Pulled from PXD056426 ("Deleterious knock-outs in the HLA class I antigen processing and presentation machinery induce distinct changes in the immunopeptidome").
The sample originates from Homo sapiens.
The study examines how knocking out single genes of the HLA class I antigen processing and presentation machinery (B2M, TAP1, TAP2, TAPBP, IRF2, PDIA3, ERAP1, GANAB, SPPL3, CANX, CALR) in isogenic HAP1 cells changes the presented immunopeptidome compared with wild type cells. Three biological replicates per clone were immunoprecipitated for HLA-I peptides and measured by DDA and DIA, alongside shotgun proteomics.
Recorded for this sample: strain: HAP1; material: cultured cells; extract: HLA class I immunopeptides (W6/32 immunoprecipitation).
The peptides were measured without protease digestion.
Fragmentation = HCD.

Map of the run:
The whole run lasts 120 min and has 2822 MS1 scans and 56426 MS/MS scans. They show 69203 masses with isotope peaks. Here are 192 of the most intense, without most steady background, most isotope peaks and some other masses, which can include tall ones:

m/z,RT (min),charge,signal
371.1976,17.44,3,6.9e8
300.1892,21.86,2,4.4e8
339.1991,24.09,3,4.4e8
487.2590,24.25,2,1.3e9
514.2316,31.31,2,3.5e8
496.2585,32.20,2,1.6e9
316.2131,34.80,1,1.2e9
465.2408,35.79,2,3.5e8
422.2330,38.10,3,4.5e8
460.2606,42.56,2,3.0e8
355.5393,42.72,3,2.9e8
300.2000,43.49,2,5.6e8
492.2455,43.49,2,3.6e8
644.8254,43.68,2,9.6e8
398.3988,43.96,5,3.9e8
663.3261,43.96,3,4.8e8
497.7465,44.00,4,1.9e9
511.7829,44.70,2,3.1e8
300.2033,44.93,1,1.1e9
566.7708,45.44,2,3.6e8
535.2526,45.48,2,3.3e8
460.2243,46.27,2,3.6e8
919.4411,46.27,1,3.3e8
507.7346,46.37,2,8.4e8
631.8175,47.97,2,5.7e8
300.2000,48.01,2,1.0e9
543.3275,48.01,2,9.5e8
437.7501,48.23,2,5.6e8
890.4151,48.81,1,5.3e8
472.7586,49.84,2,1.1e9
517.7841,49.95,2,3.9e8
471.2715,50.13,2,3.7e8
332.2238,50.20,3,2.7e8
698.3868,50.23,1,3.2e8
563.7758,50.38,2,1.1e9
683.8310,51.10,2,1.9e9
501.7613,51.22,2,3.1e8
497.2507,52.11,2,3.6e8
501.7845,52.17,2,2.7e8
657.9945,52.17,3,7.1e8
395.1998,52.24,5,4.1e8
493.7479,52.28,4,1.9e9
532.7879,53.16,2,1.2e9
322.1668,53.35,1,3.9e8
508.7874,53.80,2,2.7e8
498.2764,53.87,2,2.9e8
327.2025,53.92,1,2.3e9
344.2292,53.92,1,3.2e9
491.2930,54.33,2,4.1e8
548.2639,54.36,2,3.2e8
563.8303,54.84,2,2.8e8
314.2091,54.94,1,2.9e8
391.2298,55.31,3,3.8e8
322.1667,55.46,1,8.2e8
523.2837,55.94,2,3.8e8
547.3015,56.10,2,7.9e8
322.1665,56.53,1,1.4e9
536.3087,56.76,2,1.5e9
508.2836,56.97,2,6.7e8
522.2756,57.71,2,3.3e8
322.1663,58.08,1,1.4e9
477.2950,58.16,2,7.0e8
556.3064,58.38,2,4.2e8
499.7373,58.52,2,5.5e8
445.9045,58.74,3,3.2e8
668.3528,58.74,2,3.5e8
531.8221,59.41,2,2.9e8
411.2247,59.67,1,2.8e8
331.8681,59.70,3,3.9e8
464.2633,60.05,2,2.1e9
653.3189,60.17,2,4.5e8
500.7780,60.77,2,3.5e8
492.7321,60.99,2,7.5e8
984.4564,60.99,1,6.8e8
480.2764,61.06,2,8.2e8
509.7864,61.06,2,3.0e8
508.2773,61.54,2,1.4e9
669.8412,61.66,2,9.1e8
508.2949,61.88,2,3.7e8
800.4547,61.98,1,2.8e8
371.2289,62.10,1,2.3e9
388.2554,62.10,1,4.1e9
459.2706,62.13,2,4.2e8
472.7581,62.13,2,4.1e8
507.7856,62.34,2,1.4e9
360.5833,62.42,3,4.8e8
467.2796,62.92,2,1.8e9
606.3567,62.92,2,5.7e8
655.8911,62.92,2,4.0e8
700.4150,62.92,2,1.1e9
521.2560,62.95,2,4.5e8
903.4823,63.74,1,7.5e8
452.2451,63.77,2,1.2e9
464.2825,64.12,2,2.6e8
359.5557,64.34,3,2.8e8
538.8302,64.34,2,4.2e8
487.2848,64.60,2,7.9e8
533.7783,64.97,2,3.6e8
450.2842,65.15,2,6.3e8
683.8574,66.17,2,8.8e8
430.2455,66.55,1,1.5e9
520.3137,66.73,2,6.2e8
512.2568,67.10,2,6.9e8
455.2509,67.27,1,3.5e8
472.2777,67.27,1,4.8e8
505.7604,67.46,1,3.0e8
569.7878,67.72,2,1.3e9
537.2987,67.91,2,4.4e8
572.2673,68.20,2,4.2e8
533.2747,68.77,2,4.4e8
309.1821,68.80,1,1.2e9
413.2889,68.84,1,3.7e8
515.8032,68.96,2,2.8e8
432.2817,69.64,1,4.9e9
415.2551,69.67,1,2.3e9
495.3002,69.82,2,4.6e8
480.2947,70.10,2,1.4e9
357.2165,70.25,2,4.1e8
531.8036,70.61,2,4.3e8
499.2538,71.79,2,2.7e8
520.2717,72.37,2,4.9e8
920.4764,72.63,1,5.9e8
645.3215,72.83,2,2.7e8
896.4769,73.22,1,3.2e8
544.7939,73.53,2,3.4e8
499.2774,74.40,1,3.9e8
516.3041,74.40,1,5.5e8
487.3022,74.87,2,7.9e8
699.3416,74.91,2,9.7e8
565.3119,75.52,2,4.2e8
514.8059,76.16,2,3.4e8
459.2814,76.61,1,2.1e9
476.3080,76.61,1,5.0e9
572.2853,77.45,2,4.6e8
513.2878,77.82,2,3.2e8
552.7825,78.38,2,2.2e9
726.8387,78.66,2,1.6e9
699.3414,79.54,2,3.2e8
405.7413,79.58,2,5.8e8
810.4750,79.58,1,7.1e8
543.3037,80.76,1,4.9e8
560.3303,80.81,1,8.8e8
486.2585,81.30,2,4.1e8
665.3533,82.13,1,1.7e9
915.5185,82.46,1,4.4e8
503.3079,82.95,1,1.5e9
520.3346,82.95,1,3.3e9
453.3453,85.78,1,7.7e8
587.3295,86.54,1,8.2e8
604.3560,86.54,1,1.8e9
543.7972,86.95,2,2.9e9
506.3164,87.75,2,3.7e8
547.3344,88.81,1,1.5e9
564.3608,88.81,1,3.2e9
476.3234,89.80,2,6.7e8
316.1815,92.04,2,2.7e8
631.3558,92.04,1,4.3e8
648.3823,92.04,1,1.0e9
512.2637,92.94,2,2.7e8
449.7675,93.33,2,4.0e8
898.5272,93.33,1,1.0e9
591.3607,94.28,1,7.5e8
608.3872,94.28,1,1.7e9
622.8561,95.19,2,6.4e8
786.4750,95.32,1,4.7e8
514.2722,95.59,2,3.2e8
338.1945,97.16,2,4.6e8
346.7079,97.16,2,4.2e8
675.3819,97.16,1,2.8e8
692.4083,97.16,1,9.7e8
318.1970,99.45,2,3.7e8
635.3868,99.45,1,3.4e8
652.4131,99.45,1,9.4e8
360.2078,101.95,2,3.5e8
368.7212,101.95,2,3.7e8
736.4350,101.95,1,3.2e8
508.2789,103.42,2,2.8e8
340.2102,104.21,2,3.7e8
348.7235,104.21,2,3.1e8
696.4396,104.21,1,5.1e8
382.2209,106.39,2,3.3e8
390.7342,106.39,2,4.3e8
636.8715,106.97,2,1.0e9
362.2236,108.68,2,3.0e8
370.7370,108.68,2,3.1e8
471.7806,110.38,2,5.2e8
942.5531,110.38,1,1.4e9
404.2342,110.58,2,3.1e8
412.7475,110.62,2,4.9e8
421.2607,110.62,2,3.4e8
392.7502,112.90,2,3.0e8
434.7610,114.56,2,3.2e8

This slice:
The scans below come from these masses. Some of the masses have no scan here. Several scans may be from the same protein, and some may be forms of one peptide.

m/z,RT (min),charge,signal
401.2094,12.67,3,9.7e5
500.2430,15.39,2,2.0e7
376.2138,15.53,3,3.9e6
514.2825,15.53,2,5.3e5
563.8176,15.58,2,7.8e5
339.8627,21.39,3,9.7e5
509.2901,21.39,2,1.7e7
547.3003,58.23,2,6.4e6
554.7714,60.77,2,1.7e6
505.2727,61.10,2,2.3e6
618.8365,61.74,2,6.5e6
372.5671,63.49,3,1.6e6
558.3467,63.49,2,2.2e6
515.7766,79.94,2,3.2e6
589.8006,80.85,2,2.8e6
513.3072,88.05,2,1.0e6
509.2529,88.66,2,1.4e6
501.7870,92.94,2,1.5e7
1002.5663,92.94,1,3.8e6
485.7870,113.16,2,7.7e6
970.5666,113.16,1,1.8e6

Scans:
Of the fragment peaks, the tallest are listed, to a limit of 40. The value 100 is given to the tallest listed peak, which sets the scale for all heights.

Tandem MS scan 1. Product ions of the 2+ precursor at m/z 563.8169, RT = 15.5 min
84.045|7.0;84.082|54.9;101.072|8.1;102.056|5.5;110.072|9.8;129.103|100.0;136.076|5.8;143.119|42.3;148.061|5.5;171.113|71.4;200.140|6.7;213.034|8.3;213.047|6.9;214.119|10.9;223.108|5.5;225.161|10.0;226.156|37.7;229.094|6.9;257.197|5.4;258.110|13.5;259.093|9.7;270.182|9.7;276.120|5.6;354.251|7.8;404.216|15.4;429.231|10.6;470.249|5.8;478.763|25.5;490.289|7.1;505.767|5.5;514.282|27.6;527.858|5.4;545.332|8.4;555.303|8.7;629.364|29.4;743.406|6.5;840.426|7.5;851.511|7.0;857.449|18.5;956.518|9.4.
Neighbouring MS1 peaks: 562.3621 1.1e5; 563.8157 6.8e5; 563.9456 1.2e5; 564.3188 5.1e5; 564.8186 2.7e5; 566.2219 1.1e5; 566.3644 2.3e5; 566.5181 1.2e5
Assignments:
- 148.061: y1
- 276.120: y2
- 404.216: y3
- 629.364: y5
- 743.406: y6
- 857.449: y7
- 429.231: y7++
- 956.518: y8
- 478.763: y8++
- 514.282: y9++
- 171.113: b2
- 270.182: b3
- 851.511: b8
- 490.289: b9++
- 258.110: y2-H2O
- 259.093: y2-NH3
- 840.426: y7-NH3
- 470.249: y8-NH3++
- 505.767: y9-NH3++
- 143.119: a2
- 555.303: precursor-NH3++
- 214.119: internal VN
- 226.156: internal PK
- 229.094: internal NN
- 257.197: internal KK
- 354.251: internal PKK
- 84.045: imm. E-H2O
- 84.082: imm. K-NH3
- 101.072: imm. Q
- 102.056: imm. E
Hits:
#1 VAVNNPKKQE (high, 99%)

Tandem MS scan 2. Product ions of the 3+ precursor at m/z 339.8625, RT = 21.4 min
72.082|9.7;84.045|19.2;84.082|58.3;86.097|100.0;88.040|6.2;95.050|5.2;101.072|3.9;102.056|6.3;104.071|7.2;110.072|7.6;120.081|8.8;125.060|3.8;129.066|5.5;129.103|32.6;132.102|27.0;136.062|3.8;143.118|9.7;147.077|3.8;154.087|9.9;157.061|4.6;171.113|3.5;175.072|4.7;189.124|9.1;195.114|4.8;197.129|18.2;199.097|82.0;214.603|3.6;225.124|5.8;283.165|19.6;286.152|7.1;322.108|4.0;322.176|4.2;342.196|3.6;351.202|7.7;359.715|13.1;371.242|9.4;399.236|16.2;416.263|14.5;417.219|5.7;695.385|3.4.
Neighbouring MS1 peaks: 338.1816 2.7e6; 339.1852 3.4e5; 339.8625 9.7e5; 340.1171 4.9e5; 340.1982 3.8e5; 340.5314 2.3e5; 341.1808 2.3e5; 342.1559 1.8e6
Assignments:
- 132.102: y1
- 189.124: y2
- 286.152: b2
- 399.236: b3
- 351.202: b6++
- 171.113: y2-H2O
- 342.196: b6-H2O++
- 371.242: a3
- 84.045: imm. E-H2O
- 84.082: imm. K-NH3
- 86.097: imm. L/I
- 101.072: imm. Q
- 102.056: imm. E
Hits:
#1 REIKSSQGL (high, 99%)

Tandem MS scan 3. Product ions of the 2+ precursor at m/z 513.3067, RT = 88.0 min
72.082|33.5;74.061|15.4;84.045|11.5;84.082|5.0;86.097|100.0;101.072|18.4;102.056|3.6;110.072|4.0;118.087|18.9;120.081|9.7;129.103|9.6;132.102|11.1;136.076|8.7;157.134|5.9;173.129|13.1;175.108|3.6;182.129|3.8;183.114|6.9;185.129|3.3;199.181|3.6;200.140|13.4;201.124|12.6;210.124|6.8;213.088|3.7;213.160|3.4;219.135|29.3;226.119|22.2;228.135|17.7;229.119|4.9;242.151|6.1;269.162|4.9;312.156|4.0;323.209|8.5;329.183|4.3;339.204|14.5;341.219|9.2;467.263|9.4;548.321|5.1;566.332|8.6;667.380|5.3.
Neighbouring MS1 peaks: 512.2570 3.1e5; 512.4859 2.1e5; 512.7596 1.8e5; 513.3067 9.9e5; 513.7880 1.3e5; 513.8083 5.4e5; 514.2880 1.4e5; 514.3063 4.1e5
Assignments:
- 118.087: y1
- 219.135: y2
- 228.135: b2
- 341.219: b3
- 566.332: b5
- 201.124: y2-H2O
- 329.183: y3-H2O
- 667.380: y6-H2O
- 210.124: b2-H2O
- 323.209: b3-H2O
- 548.321: b5-H2O
- 101.072: a1
- 200.140: a2
- 213.160: internal VI
- 226.119: internal PQ
- 242.151: internal QL
- 339.204: internal IPQ
- 467.263: internal PQLQ
- 72.082: imm. V
- 74.061: imm. T
- 84.045: imm. Q-NH3
- 86.097: imm. L/I
Hits:
#1 QVIPQLQTV (fairly high, 95%)

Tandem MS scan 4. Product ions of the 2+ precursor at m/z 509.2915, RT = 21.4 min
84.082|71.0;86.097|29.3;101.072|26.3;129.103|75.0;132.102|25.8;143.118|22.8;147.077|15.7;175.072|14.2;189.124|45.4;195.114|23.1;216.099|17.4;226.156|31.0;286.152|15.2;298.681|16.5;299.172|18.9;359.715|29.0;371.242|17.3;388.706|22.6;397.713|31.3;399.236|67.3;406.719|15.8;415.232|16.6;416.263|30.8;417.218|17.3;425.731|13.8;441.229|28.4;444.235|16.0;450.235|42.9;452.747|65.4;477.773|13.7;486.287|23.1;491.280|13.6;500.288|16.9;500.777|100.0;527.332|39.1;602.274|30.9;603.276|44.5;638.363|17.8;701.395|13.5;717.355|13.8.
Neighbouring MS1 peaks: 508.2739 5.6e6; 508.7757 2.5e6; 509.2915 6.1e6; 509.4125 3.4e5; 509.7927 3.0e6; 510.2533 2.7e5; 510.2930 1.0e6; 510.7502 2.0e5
Same neutral mass as scan 2, in a different charge state and at about the same time. Recurring here: that scan's b2, b3, y1 and y2.
Assignments:
- 132.102: y1
- 189.124: y2
- 286.152: b2
- 399.236: b3
- 527.332: b4
- 701.395: b6
- 415.232: b7++
- 298.681: b5-H2O++
- 299.172: b5-NH3++
- 406.719: b7-NH3++
- 371.242: a3
- 500.288: precursor-H2O++
- 500.777: precursor-NH3++
- 84.082: imm. K-NH3
- 86.097: imm. L/I
- 101.072: imm. Q
Hits:
#1 REIKSSQGL (high, 99%)

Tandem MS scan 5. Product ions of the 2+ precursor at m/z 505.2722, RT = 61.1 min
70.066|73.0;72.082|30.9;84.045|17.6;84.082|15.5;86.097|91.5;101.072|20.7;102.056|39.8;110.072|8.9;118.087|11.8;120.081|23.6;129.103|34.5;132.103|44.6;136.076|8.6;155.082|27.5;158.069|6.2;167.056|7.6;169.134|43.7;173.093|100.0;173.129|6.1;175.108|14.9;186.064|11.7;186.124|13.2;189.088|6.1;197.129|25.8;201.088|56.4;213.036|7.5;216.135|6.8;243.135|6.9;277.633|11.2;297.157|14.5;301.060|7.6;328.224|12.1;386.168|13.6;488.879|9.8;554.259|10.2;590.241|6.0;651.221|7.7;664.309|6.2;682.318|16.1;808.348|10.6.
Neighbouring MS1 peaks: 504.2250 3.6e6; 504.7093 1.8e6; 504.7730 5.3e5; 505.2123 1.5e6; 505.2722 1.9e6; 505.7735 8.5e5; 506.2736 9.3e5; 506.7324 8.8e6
Assignments:
- 132.103: y1
- 328.224: y3
- 386.168: b3
- 554.259: b5
- 682.318: b6
- 664.309: b6-H2O
- 101.072: a1
- 297.157: internal QPA
- 70.066: imm. P
- 72.082: imm. V
- 84.045: imm. E-H2O
- 86.097: imm. L/I
- 102.056: imm. E
Hits:
#1 QEQPAQPVL (high, 98%)

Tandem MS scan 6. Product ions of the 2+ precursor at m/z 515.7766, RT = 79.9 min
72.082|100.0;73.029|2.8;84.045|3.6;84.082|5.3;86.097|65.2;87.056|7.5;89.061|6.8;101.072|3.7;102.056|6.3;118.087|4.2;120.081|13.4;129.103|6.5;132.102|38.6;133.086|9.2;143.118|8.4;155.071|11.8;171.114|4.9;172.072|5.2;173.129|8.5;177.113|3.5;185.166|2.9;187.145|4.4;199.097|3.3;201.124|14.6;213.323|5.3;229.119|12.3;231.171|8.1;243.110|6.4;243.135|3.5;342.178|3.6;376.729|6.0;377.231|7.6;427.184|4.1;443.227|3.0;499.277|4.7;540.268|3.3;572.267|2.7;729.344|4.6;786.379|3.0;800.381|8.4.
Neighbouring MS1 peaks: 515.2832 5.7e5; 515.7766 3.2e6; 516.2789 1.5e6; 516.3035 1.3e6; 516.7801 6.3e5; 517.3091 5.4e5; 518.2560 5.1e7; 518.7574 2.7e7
Assignments:
- 132.102: y1
- 231.171: y2
- 229.119: b2
- 729.344: b7
- 800.381: b8
- 427.184: b4-H2O
- 540.268: b5-H2O
- 201.124: a2
- 143.118: internal IG-CO
- 171.114: internal IG
- 172.072: internal GN
- 243.110: internal GNA
- 342.178: internal GNAV
- 72.082: imm. V
- 84.045: imm. E-H2O
- 86.097: imm. L/I
- 87.056: imm. N
- 102.056: imm. E
Hits:
#1 VEESIGNAVL (fairly high, 90%)

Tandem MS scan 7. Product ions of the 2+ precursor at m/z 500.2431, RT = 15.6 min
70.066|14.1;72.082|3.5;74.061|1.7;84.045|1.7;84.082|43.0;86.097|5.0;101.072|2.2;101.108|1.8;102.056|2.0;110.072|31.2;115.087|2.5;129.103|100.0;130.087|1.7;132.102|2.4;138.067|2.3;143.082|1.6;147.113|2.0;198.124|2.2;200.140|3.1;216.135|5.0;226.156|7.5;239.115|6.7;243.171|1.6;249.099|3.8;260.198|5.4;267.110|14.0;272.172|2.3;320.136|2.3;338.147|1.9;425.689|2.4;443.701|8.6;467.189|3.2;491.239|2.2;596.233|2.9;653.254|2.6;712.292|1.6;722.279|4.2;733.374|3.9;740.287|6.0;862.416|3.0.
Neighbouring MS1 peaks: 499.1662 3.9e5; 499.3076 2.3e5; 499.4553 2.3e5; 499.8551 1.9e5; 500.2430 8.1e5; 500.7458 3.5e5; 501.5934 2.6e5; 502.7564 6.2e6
Assignments:
- 132.102: y1
- 260.198: y2
- 733.374: y7
- 862.416: y8
- 267.110: b2
- 338.147: b3
- 467.189: b4
- 596.233: b5
- 653.254: b6
- 740.287: b7
- 243.171: y2-NH3
- 249.099: b2-H2O
- 320.136: b3-H2O
- 722.279: b7-H2O
- 425.689: b8-H2O++
- 239.115: a2
- 712.292: a7
- 491.239: precursor-H2O++
- 84.045: imm. E-H2O
- 84.082: imm. K-NH3
- 86.097: imm. L/I
- 101.108: imm. K
- 102.056: imm. E
- 110.072: imm. H
Hits:
#1 HEAEEGSKL (high, 99%)

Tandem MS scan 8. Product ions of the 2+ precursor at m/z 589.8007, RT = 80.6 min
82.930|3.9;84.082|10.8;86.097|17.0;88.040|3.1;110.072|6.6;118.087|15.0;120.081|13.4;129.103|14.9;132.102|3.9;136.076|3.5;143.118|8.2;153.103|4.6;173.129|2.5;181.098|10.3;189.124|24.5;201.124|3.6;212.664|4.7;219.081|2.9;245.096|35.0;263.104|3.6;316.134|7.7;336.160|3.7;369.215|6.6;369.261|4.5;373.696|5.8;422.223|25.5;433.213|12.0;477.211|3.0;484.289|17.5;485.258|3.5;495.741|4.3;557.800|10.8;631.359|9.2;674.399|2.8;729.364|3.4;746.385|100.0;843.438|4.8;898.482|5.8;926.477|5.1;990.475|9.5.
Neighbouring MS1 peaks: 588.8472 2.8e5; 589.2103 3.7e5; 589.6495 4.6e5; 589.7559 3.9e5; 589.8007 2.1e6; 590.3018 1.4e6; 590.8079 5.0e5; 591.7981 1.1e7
Assignments:
- 118.087: y1
- 189.124: y2
- 336.160: y3
- 433.213: y4
- 369.261: b3
- 484.289: b4
- 631.359: b5
- 746.385: b6
- 373.696: b6++
- 843.438: b7
- 422.223: b7++
- 990.475: b8
- 495.741: b8++
- 369.215: y4-CH4SO
- 729.364: b6-NH3
- 926.477: b8-CH4SO
- 557.800: precursor-CH4SO++
- 219.081: internal M[Oxidation]A
- 245.096: internal PM[Oxidation]
- 263.104: internal DF
- 316.134: internal PM[Oxidation]A
- 86.097: imm. L/I
- 88.040: imm. D
- 120.081: imm. F
Hits:
#1 RVLDFDPM[Oxidation]AV (high, 99%)

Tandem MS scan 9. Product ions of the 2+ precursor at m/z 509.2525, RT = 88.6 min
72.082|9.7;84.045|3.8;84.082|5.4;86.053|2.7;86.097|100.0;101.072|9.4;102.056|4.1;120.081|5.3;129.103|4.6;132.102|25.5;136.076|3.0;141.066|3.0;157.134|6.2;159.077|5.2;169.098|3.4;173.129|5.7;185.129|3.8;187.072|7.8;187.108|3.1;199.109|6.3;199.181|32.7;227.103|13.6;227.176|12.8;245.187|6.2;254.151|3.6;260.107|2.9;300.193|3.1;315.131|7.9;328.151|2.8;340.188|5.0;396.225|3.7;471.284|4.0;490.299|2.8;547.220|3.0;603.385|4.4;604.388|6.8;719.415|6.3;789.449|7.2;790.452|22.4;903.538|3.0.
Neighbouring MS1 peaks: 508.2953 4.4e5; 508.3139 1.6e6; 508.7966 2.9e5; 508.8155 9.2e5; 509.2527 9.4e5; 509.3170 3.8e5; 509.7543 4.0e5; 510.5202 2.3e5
Assignments:
- 132.102: y1
- 245.187: y2
- 471.284: y4
- 187.072: b2
- 315.131: b3
- 547.220: b5
- 227.176: y2-H2O
- 159.077: a2
- 199.109: internal TP
- 227.103: internal PE
- 260.107: internal QM
- 328.151: internal TPE
- 340.188: internal PEL
- 84.045: imm. E-H2O
- 86.097: imm. L/I
- 101.072: imm. Q
- 102.056: imm. E
Hits:
#1 GEQMTPELL (high, 99%)

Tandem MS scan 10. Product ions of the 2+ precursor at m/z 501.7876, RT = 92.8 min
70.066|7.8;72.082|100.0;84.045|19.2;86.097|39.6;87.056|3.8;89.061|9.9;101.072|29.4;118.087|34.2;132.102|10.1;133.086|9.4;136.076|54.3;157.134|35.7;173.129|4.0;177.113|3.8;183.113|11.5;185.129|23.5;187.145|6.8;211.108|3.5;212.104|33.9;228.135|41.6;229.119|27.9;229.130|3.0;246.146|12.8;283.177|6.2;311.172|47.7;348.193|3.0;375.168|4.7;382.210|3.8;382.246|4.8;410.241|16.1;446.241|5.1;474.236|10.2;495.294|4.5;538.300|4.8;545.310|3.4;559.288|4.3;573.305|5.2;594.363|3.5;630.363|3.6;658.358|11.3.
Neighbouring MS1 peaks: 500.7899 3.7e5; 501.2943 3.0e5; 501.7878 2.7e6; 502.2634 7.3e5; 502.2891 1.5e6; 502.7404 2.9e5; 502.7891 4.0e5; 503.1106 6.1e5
Assignments:
- 118.087: y1
- 246.146: y2
- 185.129: b2
- 348.193: b3
- 559.288: b5
- 658.358: b6
- 228.135: y2-H2O
- 229.119: y2-NH3
- 157.134: a2
- 630.363: a6
- 212.104: internal PN
- 311.172: internal PNV
- 375.168: internal YPN
- 410.241: internal PNVV
- 474.236: internal YPNV
- 538.300: internal PNVVQ
- 70.066: imm. P
- 72.082: imm. V
- 84.045: imm. Q-NH3
- 86.097: imm. L/I
- 87.056: imm. N
- 101.072: imm. Q
- 136.076: imm. Y
Hits:
#1 ALYPNVVQV (high, 99%)

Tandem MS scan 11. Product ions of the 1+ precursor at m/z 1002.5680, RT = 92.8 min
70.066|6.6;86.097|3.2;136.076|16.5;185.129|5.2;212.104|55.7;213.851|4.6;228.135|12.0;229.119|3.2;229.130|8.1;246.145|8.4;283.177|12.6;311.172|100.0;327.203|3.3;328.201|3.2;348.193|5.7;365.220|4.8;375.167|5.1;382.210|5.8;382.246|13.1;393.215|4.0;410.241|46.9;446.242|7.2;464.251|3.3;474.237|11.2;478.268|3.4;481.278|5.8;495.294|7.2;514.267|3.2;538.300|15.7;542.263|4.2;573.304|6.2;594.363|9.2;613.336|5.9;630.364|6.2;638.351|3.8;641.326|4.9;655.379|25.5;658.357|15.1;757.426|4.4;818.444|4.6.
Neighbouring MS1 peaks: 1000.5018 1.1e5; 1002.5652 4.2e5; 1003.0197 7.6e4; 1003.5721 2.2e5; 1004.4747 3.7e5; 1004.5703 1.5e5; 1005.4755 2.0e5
Same neutral mass as scan 10, in a different charge state and at about the same time. Shared peaks include that scan's b2, b3, b6 and y2.
Assignments:
- 246.145: y2
- 655.379: y6
- 818.444: y7
- 185.129: b2
- 348.193: b3
- 658.357: b6
- 757.426: b7
- 228.135: y2-H2O
- 327.203: y3-H2O
- 638.351: y6-NH3
- 542.263: b5-NH3
- 641.326: b6-NH3
- 630.364: a6
- 311.172: internal PNV
- 375.167: internal YPN
- 410.241: internal PNVV
- 474.237: internal YPNV
- 538.300: internal PNVVQ
- 70.066: imm. P
- 86.097: imm. L/I
- 136.076: imm. Y
Hits:
#1 ALYPNVVQV (high, 99%)

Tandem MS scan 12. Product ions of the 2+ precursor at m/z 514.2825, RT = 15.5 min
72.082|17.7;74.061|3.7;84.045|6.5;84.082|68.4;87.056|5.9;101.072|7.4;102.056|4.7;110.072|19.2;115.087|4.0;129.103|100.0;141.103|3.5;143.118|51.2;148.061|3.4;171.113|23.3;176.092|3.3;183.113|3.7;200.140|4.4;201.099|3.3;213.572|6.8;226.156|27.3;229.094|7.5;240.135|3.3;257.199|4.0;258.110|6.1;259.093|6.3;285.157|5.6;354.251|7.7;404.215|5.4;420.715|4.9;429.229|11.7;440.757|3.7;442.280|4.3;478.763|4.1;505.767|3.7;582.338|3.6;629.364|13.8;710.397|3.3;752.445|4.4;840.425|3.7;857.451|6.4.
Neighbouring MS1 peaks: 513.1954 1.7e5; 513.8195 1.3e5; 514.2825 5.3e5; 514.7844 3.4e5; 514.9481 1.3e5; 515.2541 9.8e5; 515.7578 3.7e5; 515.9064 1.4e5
Compared with scan 1, this peptide measures about 99.07 Da lighter. The peaks in common include scan 1's y1, y3, y5, y7, y7++ and y8++. Shifted by that mass, divided by the ion's charge: that scan's b3 to 171.113 (b2 here), b8 to 752.445 (b7 here), b9++ to 440.757 (b8++ here).
Assignments:
- 148.061: y1
- 404.215: y3
- 629.364: y5
- 857.451: y7
- 429.229: y7++
- 478.763: y8++
- 171.113: b2
- 285.157: b3
- 752.445: b7
- 440.757: b8++
- 258.110: y2-H2O
- 259.093: y2-NH3
- 840.425: y7-NH3
- 420.715: y7-NH3++
- 143.118: a2
- 505.767: precursor-NH3++
- 354.251: internal PKK
- 72.082: imm. V
- 84.045: imm. E-H2O
- 84.082: imm. K-NH3
- 87.056: imm. N
- 101.072: imm. Q
- 102.056: imm. E
Hits:
#1 AVNNPKKQE (high, 99%)

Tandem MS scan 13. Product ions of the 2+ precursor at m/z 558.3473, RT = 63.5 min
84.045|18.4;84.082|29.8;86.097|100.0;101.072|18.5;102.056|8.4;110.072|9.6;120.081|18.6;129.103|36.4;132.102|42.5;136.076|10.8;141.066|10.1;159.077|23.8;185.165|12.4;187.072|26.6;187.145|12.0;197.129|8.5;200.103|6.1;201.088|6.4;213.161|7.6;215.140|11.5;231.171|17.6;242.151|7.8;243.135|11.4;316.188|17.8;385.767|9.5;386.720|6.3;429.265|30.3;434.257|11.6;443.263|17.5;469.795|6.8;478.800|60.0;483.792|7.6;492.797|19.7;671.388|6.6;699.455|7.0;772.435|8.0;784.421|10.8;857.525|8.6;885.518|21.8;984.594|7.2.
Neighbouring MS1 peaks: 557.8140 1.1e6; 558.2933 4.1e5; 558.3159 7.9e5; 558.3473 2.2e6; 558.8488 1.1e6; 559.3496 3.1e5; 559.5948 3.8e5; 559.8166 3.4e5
Assignments:
- 132.102: y1
- 231.171: y2
- 187.072: b2
- 671.388: b6
- 772.435: b7
- 386.720: b7++
- 885.518: b8
- 443.263: b8++
- 984.594: b9
- 492.797: b9++
- 213.161: y2-H2O
- 434.257: b8-H2O++
- 483.792: b9-H2O++
- 159.077: a2
- 857.525: a8
- 187.145: internal IT-CO
- 197.129: internal IT-H2O
- 215.140: internal IT
- 84.045: imm. E-H2O
- 84.082: imm. K-NH3
- 86.097: imm. L/I
- 102.056: imm. E
Hits:
#1 GESKRITLVL (high, 99%)

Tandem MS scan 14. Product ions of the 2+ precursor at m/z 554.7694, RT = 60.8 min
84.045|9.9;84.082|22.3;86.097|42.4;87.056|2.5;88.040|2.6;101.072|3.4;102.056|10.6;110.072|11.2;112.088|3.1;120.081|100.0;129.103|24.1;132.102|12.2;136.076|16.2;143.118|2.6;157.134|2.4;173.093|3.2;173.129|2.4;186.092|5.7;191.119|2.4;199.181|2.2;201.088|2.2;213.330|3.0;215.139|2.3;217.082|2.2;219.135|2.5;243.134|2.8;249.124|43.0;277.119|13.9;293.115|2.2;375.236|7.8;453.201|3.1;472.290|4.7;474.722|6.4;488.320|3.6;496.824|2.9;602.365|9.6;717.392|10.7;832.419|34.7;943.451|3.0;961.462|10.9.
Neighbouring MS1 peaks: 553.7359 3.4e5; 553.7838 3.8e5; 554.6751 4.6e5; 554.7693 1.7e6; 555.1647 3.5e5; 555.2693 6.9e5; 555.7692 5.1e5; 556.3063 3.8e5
Assignments:
- 132.102: y1
- 219.135: y2
- 375.236: y3
- 488.320: y4
- 602.365: y5
- 717.392: y6
- 832.419: y7
- 961.462: y8
- 277.119: b2
- 943.451: y8-H2O
- 249.124: a2
- 84.045: imm. E-H2O
- 86.097: imm. L/I
- 87.056: imm. N
- 88.040: imm. D
- 102.056: imm. E
- 112.088: imm. R-NH3
- 120.081: imm. F
Hits:
#1 FEDDNIRSL (high, 99%)

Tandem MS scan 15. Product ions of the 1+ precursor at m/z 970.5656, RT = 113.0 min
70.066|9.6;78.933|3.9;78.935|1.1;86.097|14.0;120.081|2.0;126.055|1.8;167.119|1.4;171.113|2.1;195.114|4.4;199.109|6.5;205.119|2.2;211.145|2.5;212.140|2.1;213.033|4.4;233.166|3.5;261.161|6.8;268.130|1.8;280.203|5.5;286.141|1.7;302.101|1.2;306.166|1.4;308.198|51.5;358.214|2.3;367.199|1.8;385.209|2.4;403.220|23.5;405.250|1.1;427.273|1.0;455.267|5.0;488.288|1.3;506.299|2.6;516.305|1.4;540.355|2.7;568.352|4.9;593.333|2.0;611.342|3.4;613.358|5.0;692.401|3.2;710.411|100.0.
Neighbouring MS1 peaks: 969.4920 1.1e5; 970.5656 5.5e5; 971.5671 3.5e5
Assignments:
- 205.119: y2
- 306.166: y3
- 403.220: y4
- 516.305: y5
- 613.358: y6
- 710.411: y7
- 261.161: b2
- 358.214: b3
- 455.267: b4
- 568.352: b5
- 385.209: y4-H2O
- 692.401: y7-H2O
- 233.166: a2
- 427.273: a4
- 540.355: a5
- 167.119: internal PP-CO
- 171.113: internal PT-CO
- 195.114: internal PP
- 199.109: internal PT
- 211.145: internal LP
- 268.130: internal PTS-H2O
- 286.141: internal PTS
- 308.198: internal LPP
- 405.250: internal PPLP
- 506.299: internal PPLPT
- 593.333: internal PPLPTS
- 70.066: imm. P
- 86.097: imm. L/I
- 120.081: imm. F
Hits:
#1 FLPPLPTSV (high, 99%)

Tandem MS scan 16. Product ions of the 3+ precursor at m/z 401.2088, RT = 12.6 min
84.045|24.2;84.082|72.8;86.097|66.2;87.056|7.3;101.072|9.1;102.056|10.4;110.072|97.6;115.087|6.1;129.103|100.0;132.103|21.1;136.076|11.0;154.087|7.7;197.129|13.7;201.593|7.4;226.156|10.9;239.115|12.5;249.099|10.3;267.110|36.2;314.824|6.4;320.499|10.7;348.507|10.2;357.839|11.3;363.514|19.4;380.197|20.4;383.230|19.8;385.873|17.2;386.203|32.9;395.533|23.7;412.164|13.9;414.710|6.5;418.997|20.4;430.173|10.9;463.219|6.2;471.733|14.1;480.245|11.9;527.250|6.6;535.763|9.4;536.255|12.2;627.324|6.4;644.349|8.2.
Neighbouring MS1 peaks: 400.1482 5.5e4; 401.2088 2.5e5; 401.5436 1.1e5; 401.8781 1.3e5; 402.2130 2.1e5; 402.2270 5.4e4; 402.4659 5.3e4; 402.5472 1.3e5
Assignments:
- 132.103: y1
- 644.349: y5
- 267.110: b2
- 430.173: b3
- 414.710: b6++
- 471.733: b7++
- 535.763: b8++
- 627.324: y5-NH3
- 249.099: b2-H2O
- 412.164: b3-H2O
- 463.219: b7-NH3++
- 527.250: b8-NH3++
- 239.115: a2
- 395.533: precursor-NH3+++
- 84.045: imm. E-H2O
- 84.082: imm. K-NH3
- 86.097: imm. L/I
- 87.056: imm. N
- 101.072: imm. Q
- 102.056: imm. E
- 110.072: imm. H
- 136.076: imm. Y
Hits:
#1 HEYKNRNQL (high, 99%)

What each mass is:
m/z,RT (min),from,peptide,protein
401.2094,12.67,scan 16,HEYKNRNQL,CHD8
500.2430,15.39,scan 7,HEAEEGSKL,TBC1D14
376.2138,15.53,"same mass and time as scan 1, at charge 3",VAVNNPKKQE,OST4
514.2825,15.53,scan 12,AVNNPKKQE,OST4
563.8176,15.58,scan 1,VAVNNPKKQE,OST4
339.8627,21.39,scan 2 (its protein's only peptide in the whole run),REIKSSQGL,ACIN1 (rests on one peptide)
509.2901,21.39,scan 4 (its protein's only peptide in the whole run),REIKSSQGL,ACIN1 (rests on one peptide)
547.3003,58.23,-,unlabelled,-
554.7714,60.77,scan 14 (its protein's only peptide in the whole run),FEDDNIRSL,GXYLT1 (rests on one peptide)
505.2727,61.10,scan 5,QEQPAQPVL,CHD8
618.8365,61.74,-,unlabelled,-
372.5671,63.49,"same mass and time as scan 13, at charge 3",GESKRITLVL,CHD8
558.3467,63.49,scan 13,GESKRITLVL,CHD8
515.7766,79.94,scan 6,VEESIGNAVL,TBC1D14
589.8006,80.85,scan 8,RVLDFDPM[Oxidation]AV,PIF1
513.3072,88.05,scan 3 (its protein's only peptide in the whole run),QVIPQLQTV,SP4 (rests on one peptide)
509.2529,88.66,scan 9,GEQMTPELL,CHD8
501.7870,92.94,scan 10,ALYPNVVQV,DHX57
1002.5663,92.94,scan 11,ALYPNVVQV,DHX57
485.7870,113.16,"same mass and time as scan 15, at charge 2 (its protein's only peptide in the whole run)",FLPPLPTSV,COASY (rests on one peptide)
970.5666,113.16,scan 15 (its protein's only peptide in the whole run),FLPPLPTSV,COASY (rests on one peptide)

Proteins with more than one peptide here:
- Scans 1 and 12: 2 peptides of Dolichyl-diphosphooligosaccharide--protein glycosyltransferase subunit 4 (OST4, P0C6T2). These scans cover residues 28-37 of its 37 residues.
- Scans 5, 9, 13 and 16: 4 peptides of Chromodomain-helicase-DNA-binding protein 8 (CHD8, Q9HCK8). These scans cover residues 102-110, 282-291, 803-811 and 2135-2143 of its 2581 residues.
- Scans 6 and 7: 2 peptides of TBC1 domain family member 14 (TBC1D14, Q9P2M4). These scans cover residues 221-229 and 366-375 of its 693 residues.